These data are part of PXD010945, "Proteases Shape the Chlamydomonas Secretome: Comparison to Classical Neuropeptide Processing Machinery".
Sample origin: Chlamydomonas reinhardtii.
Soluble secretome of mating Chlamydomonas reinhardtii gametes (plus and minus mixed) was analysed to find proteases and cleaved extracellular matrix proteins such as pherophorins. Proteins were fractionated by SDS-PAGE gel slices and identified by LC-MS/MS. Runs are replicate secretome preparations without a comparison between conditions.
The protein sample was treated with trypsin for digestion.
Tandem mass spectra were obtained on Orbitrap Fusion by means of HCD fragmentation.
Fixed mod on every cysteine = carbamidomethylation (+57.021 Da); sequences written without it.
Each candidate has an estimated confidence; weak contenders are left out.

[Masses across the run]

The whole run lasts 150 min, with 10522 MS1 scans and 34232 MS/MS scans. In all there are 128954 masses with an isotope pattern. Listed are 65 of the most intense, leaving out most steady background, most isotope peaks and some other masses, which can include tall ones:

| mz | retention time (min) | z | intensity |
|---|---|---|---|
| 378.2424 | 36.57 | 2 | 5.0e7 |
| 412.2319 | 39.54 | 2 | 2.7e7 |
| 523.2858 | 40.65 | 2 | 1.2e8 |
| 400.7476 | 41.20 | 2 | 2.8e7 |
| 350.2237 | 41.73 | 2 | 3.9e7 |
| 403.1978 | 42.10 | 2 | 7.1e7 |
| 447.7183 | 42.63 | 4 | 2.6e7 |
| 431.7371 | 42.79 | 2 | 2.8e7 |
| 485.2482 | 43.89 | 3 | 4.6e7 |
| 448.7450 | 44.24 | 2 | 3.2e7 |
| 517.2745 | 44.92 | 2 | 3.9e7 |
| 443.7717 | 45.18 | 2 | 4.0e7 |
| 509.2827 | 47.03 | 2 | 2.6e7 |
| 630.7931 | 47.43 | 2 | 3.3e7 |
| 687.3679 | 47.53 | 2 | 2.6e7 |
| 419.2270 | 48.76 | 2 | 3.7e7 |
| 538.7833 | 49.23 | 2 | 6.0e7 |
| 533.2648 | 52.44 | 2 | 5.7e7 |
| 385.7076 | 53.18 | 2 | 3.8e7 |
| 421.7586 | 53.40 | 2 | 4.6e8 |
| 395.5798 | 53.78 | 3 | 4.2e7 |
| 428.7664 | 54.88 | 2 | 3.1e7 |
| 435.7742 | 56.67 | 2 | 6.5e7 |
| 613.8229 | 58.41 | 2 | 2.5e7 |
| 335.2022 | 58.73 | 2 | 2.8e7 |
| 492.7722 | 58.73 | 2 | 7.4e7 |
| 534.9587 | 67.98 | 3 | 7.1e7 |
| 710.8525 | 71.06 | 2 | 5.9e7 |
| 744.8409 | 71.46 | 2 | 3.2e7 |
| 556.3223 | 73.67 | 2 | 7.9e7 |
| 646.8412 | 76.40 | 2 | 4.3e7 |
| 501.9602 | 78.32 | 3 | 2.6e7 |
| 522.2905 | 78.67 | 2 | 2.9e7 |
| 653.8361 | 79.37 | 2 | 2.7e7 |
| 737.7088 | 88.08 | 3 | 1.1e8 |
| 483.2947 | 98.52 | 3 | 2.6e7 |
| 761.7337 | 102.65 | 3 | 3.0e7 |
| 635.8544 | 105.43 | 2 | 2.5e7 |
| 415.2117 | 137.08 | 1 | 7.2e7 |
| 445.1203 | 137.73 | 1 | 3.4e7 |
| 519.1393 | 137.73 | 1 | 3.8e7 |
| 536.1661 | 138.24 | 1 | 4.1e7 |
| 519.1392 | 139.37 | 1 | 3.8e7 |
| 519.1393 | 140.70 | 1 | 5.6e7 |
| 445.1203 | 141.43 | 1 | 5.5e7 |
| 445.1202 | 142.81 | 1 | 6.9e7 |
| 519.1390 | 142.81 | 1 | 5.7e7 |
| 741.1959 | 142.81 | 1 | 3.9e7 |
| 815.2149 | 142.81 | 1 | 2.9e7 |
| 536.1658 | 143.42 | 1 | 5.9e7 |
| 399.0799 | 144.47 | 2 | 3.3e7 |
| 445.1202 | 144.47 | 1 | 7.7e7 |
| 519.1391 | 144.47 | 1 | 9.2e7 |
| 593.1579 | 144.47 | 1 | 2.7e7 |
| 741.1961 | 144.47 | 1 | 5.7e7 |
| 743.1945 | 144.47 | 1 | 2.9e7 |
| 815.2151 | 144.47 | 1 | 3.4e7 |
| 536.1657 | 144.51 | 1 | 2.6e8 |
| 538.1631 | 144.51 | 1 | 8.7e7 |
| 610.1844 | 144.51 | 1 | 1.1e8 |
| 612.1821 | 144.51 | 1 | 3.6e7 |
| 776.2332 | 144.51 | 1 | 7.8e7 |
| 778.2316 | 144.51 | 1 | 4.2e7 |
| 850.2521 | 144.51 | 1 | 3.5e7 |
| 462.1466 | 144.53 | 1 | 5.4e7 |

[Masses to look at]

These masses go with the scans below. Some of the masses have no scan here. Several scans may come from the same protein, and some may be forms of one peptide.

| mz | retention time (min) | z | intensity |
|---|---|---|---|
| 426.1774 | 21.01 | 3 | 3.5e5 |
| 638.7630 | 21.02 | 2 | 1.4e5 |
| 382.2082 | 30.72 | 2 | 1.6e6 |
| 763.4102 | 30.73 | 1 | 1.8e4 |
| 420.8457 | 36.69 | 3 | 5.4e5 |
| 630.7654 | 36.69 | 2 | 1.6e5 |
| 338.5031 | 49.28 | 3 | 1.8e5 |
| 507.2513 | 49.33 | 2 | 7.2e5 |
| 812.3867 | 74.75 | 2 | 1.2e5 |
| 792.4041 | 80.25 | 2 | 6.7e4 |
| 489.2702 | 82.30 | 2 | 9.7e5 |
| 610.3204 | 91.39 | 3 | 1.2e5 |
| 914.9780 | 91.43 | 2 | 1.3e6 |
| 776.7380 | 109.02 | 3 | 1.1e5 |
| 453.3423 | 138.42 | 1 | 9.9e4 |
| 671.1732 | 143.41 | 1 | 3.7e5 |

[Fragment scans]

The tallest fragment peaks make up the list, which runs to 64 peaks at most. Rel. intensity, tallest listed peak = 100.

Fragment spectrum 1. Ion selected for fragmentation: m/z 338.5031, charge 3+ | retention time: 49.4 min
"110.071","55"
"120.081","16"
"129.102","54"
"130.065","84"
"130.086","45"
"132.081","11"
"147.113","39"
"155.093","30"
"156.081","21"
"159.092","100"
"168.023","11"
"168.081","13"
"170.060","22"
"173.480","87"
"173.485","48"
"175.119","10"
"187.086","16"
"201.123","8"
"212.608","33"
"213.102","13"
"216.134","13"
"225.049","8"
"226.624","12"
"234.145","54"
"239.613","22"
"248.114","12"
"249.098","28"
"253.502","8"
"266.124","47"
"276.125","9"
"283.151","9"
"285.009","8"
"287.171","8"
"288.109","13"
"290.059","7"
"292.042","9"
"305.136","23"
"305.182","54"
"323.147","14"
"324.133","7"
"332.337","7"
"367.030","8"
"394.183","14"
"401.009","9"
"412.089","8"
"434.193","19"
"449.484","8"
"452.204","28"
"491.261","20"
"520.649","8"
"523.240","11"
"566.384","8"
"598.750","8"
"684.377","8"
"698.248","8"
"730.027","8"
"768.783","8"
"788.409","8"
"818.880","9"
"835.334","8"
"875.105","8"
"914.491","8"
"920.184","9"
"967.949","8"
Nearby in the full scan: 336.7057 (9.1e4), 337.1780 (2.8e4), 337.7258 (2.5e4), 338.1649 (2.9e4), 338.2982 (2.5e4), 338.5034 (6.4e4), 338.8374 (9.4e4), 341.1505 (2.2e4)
Fragment ions: 147.113 (y1 +K) | 234.145 (y2 +S) | 305.182 (y3 +A) | 491.261 (y4 +W) | 266.124 (b2 +HQ) | 452.204 (b3 +W) | 523.240 (b4 +A) | 129.102 (y1-H2O) | 130.086 (y1-NH3) | 216.134 (y2-H2O) | 287.171 (y3-H2O) | 248.114 (b2-H2O) | 249.098 (b2-NH3) | 110.071 (immonium H) | 159.092 (immonium W)
Putative peptide: HQWAWASK, 99%

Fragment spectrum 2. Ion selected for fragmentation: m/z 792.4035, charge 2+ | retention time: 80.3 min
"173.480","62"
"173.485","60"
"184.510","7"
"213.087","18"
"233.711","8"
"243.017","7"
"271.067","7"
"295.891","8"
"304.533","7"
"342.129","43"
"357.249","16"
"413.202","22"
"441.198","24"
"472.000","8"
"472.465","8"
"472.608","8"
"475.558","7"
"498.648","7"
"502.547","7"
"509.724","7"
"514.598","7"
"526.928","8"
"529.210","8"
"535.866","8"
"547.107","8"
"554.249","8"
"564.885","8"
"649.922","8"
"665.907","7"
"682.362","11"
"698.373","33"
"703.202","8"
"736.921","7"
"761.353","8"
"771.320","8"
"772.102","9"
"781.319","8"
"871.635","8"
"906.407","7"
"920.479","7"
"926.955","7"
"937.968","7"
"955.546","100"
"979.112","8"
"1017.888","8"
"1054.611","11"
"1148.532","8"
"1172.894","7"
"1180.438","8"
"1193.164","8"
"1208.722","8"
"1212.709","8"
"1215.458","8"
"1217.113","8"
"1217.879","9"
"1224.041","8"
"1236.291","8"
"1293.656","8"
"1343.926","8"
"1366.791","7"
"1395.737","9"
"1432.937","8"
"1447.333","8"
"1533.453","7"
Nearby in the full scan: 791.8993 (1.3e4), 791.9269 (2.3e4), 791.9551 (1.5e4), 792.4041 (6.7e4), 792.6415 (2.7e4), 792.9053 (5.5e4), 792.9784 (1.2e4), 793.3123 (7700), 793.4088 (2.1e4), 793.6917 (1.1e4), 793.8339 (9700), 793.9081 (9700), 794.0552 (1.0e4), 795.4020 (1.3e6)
Fragment ions: 357.249 (y3 +PLK) | 955.546 (y9) | 1054.611 (y10 +V) | 1395.737 (y13 +PDE) | 698.373 (y13++) | 342.129 (internal-PDE) | 441.198 (internal-PDEV)
Putative peptide: GMPDEVPITESAPLK, 65% or something else, 35%

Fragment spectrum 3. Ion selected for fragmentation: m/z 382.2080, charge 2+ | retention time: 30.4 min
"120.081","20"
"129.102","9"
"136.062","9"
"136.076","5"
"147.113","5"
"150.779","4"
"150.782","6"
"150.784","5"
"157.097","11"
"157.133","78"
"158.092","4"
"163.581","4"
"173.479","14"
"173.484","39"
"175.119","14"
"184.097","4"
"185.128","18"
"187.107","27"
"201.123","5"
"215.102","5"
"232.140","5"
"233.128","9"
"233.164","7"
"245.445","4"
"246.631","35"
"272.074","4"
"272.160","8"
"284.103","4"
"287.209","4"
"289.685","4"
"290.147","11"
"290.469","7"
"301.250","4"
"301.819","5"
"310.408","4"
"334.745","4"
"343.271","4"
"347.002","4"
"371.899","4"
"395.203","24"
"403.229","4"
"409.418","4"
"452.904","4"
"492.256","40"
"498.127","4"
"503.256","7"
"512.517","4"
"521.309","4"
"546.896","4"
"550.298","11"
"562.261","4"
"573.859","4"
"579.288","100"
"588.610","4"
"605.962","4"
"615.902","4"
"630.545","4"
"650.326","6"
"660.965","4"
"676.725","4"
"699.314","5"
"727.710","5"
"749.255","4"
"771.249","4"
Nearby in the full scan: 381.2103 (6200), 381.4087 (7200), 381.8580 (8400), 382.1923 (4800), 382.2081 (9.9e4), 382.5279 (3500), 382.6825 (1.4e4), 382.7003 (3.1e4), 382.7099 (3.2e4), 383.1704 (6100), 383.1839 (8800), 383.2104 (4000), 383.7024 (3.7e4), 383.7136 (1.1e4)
Fragment ions: 175.119 (y1 +R) | 232.140 (y2 +G) | 395.203 (y3 +Y) | 492.256 (y4 +P) | 246.631 (y4++) | 579.288 (y5 +S) | 290.147 (y5++) | 185.128 (b2 +AI) | 272.160 (b3 +S) | 158.092 (y1-NH3) | 562.261 (y5-NH3) | 157.133 (a2) | 201.123 (internal-IS) | 136.076 (immonium Y)
Putative peptide: AISPYGR, 99%

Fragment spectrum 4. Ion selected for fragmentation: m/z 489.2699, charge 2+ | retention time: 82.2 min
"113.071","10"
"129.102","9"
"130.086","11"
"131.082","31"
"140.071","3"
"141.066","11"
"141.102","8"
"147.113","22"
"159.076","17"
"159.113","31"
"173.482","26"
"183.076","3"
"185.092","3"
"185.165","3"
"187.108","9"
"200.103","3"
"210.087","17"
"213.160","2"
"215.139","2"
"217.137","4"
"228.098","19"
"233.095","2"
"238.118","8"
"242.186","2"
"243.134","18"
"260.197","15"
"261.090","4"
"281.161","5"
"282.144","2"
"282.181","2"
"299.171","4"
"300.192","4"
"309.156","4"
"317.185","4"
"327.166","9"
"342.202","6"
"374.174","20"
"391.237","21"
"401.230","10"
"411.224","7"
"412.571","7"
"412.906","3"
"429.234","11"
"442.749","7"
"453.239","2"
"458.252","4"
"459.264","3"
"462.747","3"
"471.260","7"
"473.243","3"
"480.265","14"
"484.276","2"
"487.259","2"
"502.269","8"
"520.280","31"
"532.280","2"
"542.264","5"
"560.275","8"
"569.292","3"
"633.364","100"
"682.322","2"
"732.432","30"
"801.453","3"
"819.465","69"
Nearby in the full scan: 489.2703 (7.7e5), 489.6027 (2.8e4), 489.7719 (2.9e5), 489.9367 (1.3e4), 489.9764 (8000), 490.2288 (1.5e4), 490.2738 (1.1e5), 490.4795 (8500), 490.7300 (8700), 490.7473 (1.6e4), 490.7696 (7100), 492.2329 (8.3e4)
Fragment ions: 147.113 (y1 +K) | 260.197 (y2 +I) | 391.237 (y3 +M) | 520.280 (y4 +E) | 633.364 (y5 +L) | 317.185 (y5++) | 732.432 (y6 +V) | 819.465 (y7 +S) | 159.076 (b2 +GT) | 129.102 (y1-H2O) | 130.086 (y1-NH3) | 242.186 (y2-H2O) | 502.269 (y4-H2O) | 801.453 (y7-H2O) | 401.230 (y7-H2O++) | 141.066 (b2-H2O) | 228.098 (b3-H2O) | 327.166 (b4-H2O) | 569.292 (b6-H2O) | 131.082 (a2) | 480.265 (precursor-H2O++) | 159.113 (internal-SV-CO) | 185.165 (internal-VL-CO) | 187.108 (internal-SV) | 213.160 (internal-VL) | 215.139 (internal-LE-CO) | 233.095 (internal-EM-CO) | 243.134 (internal-LE) | 261.090 (internal-EM) | 282.181 (internal-SVL-H2O) | 300.192 (internal-SVL) | 342.202 (internal-VLE) | 374.174 (internal-LEM) | 429.234 (internal-SVLE) | 473.243 (internal-VLEM) | 487.259 (internal-LEMI)
Putative peptide: GTSVLEMIK, 99%

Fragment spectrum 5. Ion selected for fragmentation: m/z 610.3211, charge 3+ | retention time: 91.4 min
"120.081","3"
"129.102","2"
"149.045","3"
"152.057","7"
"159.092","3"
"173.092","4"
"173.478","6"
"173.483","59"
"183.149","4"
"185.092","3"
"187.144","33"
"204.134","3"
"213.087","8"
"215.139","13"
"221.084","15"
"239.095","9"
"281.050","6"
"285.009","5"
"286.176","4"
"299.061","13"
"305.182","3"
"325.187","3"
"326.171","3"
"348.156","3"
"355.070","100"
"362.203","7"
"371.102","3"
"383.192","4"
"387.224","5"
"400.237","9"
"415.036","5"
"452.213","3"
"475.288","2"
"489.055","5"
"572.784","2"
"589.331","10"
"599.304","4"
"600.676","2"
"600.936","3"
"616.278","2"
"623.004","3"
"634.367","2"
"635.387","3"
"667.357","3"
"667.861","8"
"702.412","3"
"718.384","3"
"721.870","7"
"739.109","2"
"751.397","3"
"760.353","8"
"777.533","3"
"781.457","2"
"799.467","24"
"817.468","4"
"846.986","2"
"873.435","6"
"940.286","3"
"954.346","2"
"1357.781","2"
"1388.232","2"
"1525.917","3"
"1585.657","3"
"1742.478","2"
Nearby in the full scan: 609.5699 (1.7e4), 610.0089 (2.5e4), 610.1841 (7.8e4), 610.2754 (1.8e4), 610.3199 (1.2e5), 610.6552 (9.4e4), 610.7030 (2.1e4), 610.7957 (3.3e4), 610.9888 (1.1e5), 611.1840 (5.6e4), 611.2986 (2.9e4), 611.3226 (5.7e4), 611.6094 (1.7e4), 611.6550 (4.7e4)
Fragment ions: 204.134 (y2 +GK) | 305.182 (y3 +T) | 362.203 (y4 +G) | 475.288 (y5 +L) | 589.331 (y6 +N) | 702.412 (y7 +I) | 799.467 (y8 +P) | 400.237 (y8++) | 721.870 (y14++) | 215.139 (b2 +TL) | 286.176 (b3 +A) | 387.224 (b4 +T) | 599.304 (b6 +PD) | 129.102 (y1-H2O) | 173.092 (y4-NH3++) | 781.457 (y8-H2O) | 751.397 (b8-H2O) | 187.144 (a2) | 325.187 (internal-PIN) | 326.171 (internal-PDL) | 383.192 (internal-PDLG)
Putative peptide: TLATPDLGCTPINLGTGK, 99%

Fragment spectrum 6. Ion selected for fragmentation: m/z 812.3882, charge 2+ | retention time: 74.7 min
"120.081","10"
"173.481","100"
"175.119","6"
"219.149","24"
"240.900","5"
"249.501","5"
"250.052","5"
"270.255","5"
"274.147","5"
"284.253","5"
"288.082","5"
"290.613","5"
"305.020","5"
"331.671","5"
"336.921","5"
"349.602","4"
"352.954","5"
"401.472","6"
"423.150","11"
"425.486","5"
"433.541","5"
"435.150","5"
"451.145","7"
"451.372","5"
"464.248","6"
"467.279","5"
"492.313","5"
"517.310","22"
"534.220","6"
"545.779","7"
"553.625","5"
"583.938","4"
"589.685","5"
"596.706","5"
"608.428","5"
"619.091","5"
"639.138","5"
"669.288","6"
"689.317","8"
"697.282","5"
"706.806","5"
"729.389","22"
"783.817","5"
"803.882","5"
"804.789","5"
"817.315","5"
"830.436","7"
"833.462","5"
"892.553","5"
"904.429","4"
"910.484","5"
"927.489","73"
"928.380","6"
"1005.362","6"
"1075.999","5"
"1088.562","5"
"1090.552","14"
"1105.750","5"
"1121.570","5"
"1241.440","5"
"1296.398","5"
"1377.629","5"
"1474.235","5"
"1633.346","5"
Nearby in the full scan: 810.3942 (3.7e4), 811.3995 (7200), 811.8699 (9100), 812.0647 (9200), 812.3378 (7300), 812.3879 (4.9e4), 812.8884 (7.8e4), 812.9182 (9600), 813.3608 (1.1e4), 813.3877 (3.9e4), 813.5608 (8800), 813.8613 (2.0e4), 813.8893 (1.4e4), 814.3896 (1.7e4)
Fragment ions: 175.119 (y1 +R) | 517.310 (y5) | 729.389 (y7 +PD) | 830.436 (y8 +T) | 927.489 (y9 +P) | 464.248 (y9++) | 1090.552 (y10 +Y) | 545.779 (y10++) | 1377.629 (y13 +GN[Deamidated]D) | 689.317 (y13++) | 534.220 (b5) | 697.282 (b6 +Y) | 219.149 (a2) | 669.288 (a6) | 288.082 (internal-GN[Deamidated]D) | 435.150 (internal-FGN[Deamidated]D) | 451.145 (internal-GN[Deamidated]DY) | 120.081 (immonium F)
Putative peptide: VFGN[Deamidated]DYPTPDGTAIR, 95%

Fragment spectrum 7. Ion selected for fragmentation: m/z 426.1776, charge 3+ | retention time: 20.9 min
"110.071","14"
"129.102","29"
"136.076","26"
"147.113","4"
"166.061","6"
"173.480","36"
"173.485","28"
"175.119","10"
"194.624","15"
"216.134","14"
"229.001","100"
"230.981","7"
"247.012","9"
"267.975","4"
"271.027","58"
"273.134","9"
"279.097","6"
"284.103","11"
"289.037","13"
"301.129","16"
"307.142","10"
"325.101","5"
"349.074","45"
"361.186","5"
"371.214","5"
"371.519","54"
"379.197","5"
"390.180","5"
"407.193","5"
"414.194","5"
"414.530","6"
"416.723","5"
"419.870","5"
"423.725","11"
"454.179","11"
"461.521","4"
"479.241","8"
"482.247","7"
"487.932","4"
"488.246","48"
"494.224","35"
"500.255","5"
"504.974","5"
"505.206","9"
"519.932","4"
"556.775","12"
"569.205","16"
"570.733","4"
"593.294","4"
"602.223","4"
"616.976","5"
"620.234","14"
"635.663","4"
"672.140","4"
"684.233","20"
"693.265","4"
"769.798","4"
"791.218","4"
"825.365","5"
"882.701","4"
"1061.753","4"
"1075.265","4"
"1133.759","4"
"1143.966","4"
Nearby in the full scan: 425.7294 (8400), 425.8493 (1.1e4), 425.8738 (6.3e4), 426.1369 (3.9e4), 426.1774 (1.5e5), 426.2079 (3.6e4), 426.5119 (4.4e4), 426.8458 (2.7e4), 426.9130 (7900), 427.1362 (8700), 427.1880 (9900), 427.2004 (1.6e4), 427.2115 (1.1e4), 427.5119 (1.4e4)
Fragment ions: 147.113 (y1 +K) | 307.142 (y2 +C) | 454.179 (y3 +M[Oxidation]) | 569.205 (y4 +D) | 684.233 (y5 +D) | 216.134 (b2 +SK) | 379.197 (b3 +Y) | 494.224 (b4 +D) | 593.294 (b5 +V) | 129.102 (y1-H2O) | 390.180 (y3-CH4SO) | 505.206 (y4-CH4SO) | 620.234 (y5-CH4SO) | 361.186 (b3-H2O) | 136.076 (immonium Y)
Putative peptide: SKYDVDDM[Oxidation]CK, 99%

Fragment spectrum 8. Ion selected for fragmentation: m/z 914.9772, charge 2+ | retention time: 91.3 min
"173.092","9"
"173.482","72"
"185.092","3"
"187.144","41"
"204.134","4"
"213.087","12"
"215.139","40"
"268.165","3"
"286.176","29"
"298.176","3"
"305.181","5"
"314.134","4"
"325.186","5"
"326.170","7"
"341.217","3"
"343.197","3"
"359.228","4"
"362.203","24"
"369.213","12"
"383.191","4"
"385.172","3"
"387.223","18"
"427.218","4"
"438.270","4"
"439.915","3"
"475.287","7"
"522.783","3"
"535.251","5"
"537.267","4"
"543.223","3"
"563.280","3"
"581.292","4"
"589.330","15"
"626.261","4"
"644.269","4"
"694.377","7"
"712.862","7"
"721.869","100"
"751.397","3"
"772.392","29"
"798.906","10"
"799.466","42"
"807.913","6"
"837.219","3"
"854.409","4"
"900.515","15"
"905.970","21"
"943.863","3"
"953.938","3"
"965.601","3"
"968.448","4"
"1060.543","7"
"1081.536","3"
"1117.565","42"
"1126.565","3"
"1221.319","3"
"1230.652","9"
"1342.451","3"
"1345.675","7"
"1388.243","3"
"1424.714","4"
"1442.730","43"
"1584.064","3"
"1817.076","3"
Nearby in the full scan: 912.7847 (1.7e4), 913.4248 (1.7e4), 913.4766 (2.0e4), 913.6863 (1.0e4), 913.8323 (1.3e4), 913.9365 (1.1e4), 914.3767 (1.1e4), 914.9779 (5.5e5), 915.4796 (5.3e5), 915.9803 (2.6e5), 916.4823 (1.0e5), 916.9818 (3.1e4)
The same neutral mass as scan 5, at another charge and at about the same time. Recurring here: that scan's b4, y2, y3, y4, y5, y6, y8 and y14++.
Fragment ions: 204.134 (y2 +GK) | 305.181 (y3 +T) | 362.203 (y4 +G) | 475.287 (y5 +L) | 589.330 (y6 +N) | 799.466 (y8 +PI) | 900.515 (y9 +T) | 1060.543 (y10 +C) | 1117.565 (y11 +G) | 1230.652 (y12 +L) | 1345.675 (y13 +D) | 1442.730 (y14 +P) | 721.869 (y14++) | 772.392 (y15++ +T) | 807.913 (y16++ +A) | 215.139 (b2 +TL) | 286.176 (b3 +A) | 387.223 (b4 +T) | 1424.714 (y14-H2O) | 712.862 (y14-H2O++) | 798.906 (y16-H2O++) | 268.165 (b3-H2O) | 369.213 (b4-H2O) | 581.292 (b6-H2O) | 694.377 (b7-H2O) | 751.397 (b8-H2O) | 187.144 (a2) | 359.228 (a4) | 905.970 (precursor-H2O++) | 173.092 (internal-AT) | 185.092 (internal-PD-CO) | 213.087 (internal-PD) | 314.134 (internal-TPD) | 325.186 (internal-PIN) | 326.170 (internal-PDL) | 341.217 (internal-INL) | 383.191 (internal-PDLG) | 385.172 (internal-ATPD) | 427.218 (internal-TPDL) | 438.270 (internal-PINL) | 543.223 (internal-PDLGC) | 644.269 (internal-PDLGCT)
Putative peptide: TLATPDLGCTPINLGTGK, 99%

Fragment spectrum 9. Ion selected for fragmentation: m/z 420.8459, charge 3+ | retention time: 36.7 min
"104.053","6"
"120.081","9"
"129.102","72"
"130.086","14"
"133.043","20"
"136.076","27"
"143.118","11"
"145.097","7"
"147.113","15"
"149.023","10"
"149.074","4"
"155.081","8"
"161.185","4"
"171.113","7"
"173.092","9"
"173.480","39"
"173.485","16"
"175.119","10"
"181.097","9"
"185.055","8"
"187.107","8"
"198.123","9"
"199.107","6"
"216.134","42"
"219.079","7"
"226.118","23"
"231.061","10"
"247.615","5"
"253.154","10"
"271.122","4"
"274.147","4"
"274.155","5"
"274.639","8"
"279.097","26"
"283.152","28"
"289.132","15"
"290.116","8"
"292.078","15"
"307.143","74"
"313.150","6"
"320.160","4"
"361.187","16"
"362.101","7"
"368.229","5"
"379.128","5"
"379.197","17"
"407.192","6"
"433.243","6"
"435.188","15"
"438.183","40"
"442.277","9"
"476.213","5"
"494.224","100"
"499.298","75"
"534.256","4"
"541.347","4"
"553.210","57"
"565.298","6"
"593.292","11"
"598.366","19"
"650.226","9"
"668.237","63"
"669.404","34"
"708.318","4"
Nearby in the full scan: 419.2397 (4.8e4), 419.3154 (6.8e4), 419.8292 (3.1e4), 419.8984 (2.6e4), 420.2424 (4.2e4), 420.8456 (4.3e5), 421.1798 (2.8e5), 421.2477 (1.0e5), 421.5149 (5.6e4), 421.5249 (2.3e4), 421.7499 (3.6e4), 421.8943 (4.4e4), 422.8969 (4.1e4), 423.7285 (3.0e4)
Compared with scan 7, the neutral mass is about 16.00 Da lighter. Shared peaks include scan 7's b2, b3, b4, b5, y1 and y2. Shifted by that mass: that scan's y3 to 438.183, y4 to 553.210, y5 to 668.237.
Fragment ions: 147.113 (y1 +K) | 307.143 (y2 +C) | 438.183 (y3 +M) | 553.210 (y4 +D) | 668.237 (y5 +D) | 216.134 (b2 +SK) | 379.197 (b3 +Y) | 494.224 (b4 +D) | 247.615 (b4++) | 593.292 (b5 +V) | 708.318 (b6 +D) | 129.102 (y1-H2O) | 130.086 (y1-NH3) | 289.132 (y2-H2O) | 290.116 (y2-NH3) | 650.226 (y5-H2O) | 198.123 (b2-H2O) | 199.107 (b2-NH3) | 361.187 (b3-H2O) | 181.097 (b3-H2O++) | 476.213 (b4-H2O) | 565.298 (a5) | 231.061 (internal-DD) | 279.097 (internal-YD) | 292.078 (internal-MC) | 362.101 (internal-DDM) | 407.192 (internal-KYD) | 104.053 (immonium M) | 133.043 (immonium C(cam)) | 136.076 (immonium Y)
Putative peptide: SKYDVDDMCK, 99%
Likely co-fragmented peptide: ATAVGGPLR, 2+, precursor 421.25. Ions: 173.092 (b2) | 175.119 (y1) | 442.277 (y4) | 499.298 (y5) | 598.366 (y6) | 669.404 (y7)

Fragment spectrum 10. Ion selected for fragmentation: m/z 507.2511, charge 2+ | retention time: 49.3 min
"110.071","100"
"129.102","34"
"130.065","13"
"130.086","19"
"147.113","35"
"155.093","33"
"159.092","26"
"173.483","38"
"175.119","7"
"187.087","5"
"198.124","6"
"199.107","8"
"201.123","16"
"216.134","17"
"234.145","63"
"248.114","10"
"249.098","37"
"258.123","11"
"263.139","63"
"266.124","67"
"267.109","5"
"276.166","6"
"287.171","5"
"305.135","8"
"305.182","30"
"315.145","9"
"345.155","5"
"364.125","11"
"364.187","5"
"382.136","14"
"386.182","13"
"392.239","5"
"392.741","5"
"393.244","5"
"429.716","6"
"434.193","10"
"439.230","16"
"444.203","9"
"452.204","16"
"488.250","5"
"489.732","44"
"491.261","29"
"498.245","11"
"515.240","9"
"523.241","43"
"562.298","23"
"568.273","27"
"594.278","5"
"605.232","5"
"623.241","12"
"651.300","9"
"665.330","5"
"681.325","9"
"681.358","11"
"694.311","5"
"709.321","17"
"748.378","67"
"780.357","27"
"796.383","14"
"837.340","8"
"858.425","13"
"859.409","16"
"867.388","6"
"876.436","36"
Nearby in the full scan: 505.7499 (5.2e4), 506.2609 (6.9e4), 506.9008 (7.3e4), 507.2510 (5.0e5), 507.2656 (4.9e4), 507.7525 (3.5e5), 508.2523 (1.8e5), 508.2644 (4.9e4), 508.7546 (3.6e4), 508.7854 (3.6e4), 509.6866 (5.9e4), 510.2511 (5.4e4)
Same neutral mass as scan 1, in a different charge state and at about the same time. Shared peaks include that scan's b2, b3, b4, y1, y2, y3 and y4.
Fragment ions: 147.113 (y1 +K) | 234.145 (y2 +S) | 305.182 (y3 +A) | 491.261 (y4 +W) | 562.298 (y5 +A) | 748.378 (y6 +W) | 876.436 (y7 +Q) | 266.124 (b2 +HQ) | 452.204 (b3 +W) | 523.241 (b4 +A) | 709.321 (b5 +W) | 780.357 (b6 +A) | 867.388 (b7 +S) | 129.102 (y1-H2O) | 130.086 (y1-NH3) | 216.134 (y2-H2O) | 287.171 (y3-H2O) | 858.425 (y7-H2O) | 859.409 (y7-NH3) | 429.716 (y7-H2O++) | 248.114 (b2-H2O) | 249.098 (b2-NH3) | 681.325 (a5) | 498.245 (precursor-H2O++) | 258.123 (internal-WA) | 315.145 (internal-QW) | 345.155 (internal-WAS) | 386.182 (internal-QWA) | 444.203 (internal-WAW) | 515.240 (internal-WAWA) | 110.071 (immonium H) | 159.092 (immonium W)
Putative peptide: HQWAWASK, 99%

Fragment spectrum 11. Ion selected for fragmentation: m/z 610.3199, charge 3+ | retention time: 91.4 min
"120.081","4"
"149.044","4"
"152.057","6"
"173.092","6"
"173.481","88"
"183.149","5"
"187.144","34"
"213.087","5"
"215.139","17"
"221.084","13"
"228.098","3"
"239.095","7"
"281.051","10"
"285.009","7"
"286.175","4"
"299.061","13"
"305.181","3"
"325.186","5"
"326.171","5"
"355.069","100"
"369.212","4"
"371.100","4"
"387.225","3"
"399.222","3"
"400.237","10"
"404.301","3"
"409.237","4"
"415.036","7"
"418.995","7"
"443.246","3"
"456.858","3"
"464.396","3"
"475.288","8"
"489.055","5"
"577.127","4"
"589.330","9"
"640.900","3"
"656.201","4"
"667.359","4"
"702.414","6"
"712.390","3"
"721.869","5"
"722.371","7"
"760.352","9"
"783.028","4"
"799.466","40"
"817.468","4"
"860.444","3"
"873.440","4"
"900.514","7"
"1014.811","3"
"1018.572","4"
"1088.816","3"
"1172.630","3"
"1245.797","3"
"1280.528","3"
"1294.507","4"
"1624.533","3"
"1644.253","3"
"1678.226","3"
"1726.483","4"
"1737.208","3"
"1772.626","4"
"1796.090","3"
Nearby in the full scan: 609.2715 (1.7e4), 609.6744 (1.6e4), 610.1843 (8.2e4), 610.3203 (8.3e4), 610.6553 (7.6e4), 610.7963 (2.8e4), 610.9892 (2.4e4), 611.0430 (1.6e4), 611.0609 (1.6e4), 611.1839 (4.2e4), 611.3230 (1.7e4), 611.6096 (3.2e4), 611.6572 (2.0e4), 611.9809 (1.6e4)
The same neutral mass as scan 8, in a different charge state and at about the same time. Shared peaks include that scan's b3, b4, y3, y5, y6, y8, y9 and y14++.
Fragment ions: 305.181 (y3 +TGK) | 475.288 (y5 +LG) | 589.330 (y6 +N) | 702.414 (y7 +I) | 799.466 (y8 +P) | 400.237 (y8++) | 900.514 (y9 +T) | 721.869 (y14++) | 215.139 (b2 +TL) | 286.175 (b3 +A) | 387.225 (b4 +T) | 712.390 (b7 +PDL) | 173.092 (y4-NH3++) | 369.212 (b4-H2O) | 187.144 (a2) | 325.186 (internal-PIN) | 326.171 (internal-PDL) | 722.371 (y14++ 13C)
Putative peptide: TLATPDLGCTPINLGTGK, 99%

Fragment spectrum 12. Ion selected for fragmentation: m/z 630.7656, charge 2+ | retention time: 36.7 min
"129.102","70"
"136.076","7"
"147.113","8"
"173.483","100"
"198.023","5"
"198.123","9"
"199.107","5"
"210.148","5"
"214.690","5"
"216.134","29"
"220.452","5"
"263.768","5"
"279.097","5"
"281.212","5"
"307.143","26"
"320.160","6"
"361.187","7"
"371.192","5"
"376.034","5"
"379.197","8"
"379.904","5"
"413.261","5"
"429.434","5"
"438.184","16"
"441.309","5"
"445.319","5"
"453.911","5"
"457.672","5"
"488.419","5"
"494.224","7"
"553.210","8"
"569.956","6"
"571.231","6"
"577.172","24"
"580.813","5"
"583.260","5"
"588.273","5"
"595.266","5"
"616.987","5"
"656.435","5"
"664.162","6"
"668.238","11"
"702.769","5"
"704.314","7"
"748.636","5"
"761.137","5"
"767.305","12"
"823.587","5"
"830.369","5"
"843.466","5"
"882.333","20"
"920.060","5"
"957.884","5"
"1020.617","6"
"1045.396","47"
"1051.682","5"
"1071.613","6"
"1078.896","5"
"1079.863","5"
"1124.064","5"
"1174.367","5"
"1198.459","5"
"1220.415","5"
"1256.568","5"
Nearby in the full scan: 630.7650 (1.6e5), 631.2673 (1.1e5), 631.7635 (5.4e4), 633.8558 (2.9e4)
The same neutral mass as scan 9, at another charge and at about the same time. Recurring here: that scan's b2, b3, b4, y1, y2, y3, y4 and y5.
Fragment ions: 147.113 (y1 +K) | 307.143 (y2 +C) | 438.184 (y3 +M) | 553.210 (y4 +D) | 668.238 (y5 +D) | 767.305 (y6 +V) | 882.333 (y7 +D) | 1045.396 (y8 +Y) | 216.134 (b2 +SK) | 379.197 (b3 +Y) | 494.224 (b4 +D) | 129.102 (y1-H2O) | 198.123 (b2-H2O) | 199.107 (b2-NH3) | 361.187 (b3-H2O) | 136.076 (immonium Y)
Putative peptide: SKYDVDDMCK, 99%

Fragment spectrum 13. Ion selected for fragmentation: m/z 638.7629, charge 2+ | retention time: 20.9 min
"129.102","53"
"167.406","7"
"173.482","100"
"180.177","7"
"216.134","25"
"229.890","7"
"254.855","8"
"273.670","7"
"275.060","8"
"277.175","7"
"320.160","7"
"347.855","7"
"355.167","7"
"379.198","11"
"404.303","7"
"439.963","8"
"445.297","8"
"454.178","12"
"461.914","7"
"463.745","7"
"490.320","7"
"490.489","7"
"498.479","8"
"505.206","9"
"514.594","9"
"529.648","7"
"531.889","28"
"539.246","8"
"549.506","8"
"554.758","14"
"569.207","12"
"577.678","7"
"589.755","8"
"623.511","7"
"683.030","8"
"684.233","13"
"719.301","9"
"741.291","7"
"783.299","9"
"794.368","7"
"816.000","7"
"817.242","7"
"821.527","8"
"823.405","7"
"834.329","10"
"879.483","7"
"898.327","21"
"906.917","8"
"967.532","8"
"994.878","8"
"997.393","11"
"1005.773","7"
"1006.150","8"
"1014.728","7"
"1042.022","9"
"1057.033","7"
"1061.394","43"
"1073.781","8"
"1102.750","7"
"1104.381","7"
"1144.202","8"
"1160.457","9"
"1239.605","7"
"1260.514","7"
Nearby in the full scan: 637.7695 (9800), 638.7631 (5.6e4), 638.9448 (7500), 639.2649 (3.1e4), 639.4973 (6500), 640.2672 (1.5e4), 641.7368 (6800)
Same neutral mass as scan 7, at another charge and at about the same time. Recurring here: that scan's b2, b3, y3, y4 and y5.
Fragment ions: 454.178 (y3 +M[Oxidation]CK) | 569.207 (y4 +D) | 684.233 (y5 +D) | 783.299 (y6 +V) | 898.327 (y7 +D) | 1061.394 (y8 +Y) | 216.134 (b2 +SK) | 379.198 (b3 +Y) | 129.102 (y1-H2O) | 505.206 (y4-CH4SO) | 719.301 (y6-CH4SO) | 834.329 (y7-CH4SO) | 997.393 (y8-CH4SO)
Putative peptide: SKYDVDDM[Oxidation]CK, 99%

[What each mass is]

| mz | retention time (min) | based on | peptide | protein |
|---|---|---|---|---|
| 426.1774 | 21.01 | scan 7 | SKYDVDDM[Oxidation]CK | UDP-glucose 4-epimerase (A8J9S9) |
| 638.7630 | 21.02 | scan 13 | SKYDVDDM[Oxidation]CK | UDP-glucose 4-epimerase (A8J9S9) |
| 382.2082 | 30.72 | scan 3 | AISPYGR | UDP-glucose 4-epimerase (A8J9S9) |
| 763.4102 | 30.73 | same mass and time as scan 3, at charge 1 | AISPYGR | UDP-glucose 4-epimerase (A8J9S9) |
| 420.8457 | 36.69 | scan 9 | SKYDVDDMCK | UDP-glucose 4-epimerase (A8J9S9) |
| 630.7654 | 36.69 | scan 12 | SKYDVDDMCK | UDP-glucose 4-epimerase (A8J9S9) |
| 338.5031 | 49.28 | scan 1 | HQWAWASK | UDP-glucose 4-epimerase (A8J9S9) |
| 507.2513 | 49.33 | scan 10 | HQWAWASK | UDP-glucose 4-epimerase (A8J9S9) |
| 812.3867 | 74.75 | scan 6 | VFGN[Deamidated]DYPTPDGTAIR | UDP-glucose 4-epimerase (A8J9S9) |
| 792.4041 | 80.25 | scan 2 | GMPDEVPITESAPLK (uncertain) | UDP-glucose 4-epimerase (A8J9S9), if the peptide is right |
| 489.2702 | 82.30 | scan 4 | GTSVLEMIK | UDP-glucose 4-epimerase (A8J9S9) |
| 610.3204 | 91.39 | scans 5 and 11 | TLATPDLGCTPINLGTGK | UDP-glucose 4-epimerase (A8J9S9) |
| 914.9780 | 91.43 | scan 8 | TLATPDLGCTPINLGTGK | UDP-glucose 4-epimerase (A8J9S9) |
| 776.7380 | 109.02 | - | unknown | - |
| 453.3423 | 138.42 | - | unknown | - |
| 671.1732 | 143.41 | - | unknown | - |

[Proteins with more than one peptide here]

- Scans 1, 3, 4, 5, 6, 7, 8, 9, 10, 11, 12 and 13: 6 peptides of UDP-glucose 4-epimerase (CHLRE_04g214502v5, A8J9S9). These scans cover residues 152-158, 224-238, 257-283 and 323-340 of its 349 residues. Scan 2 may belong here too.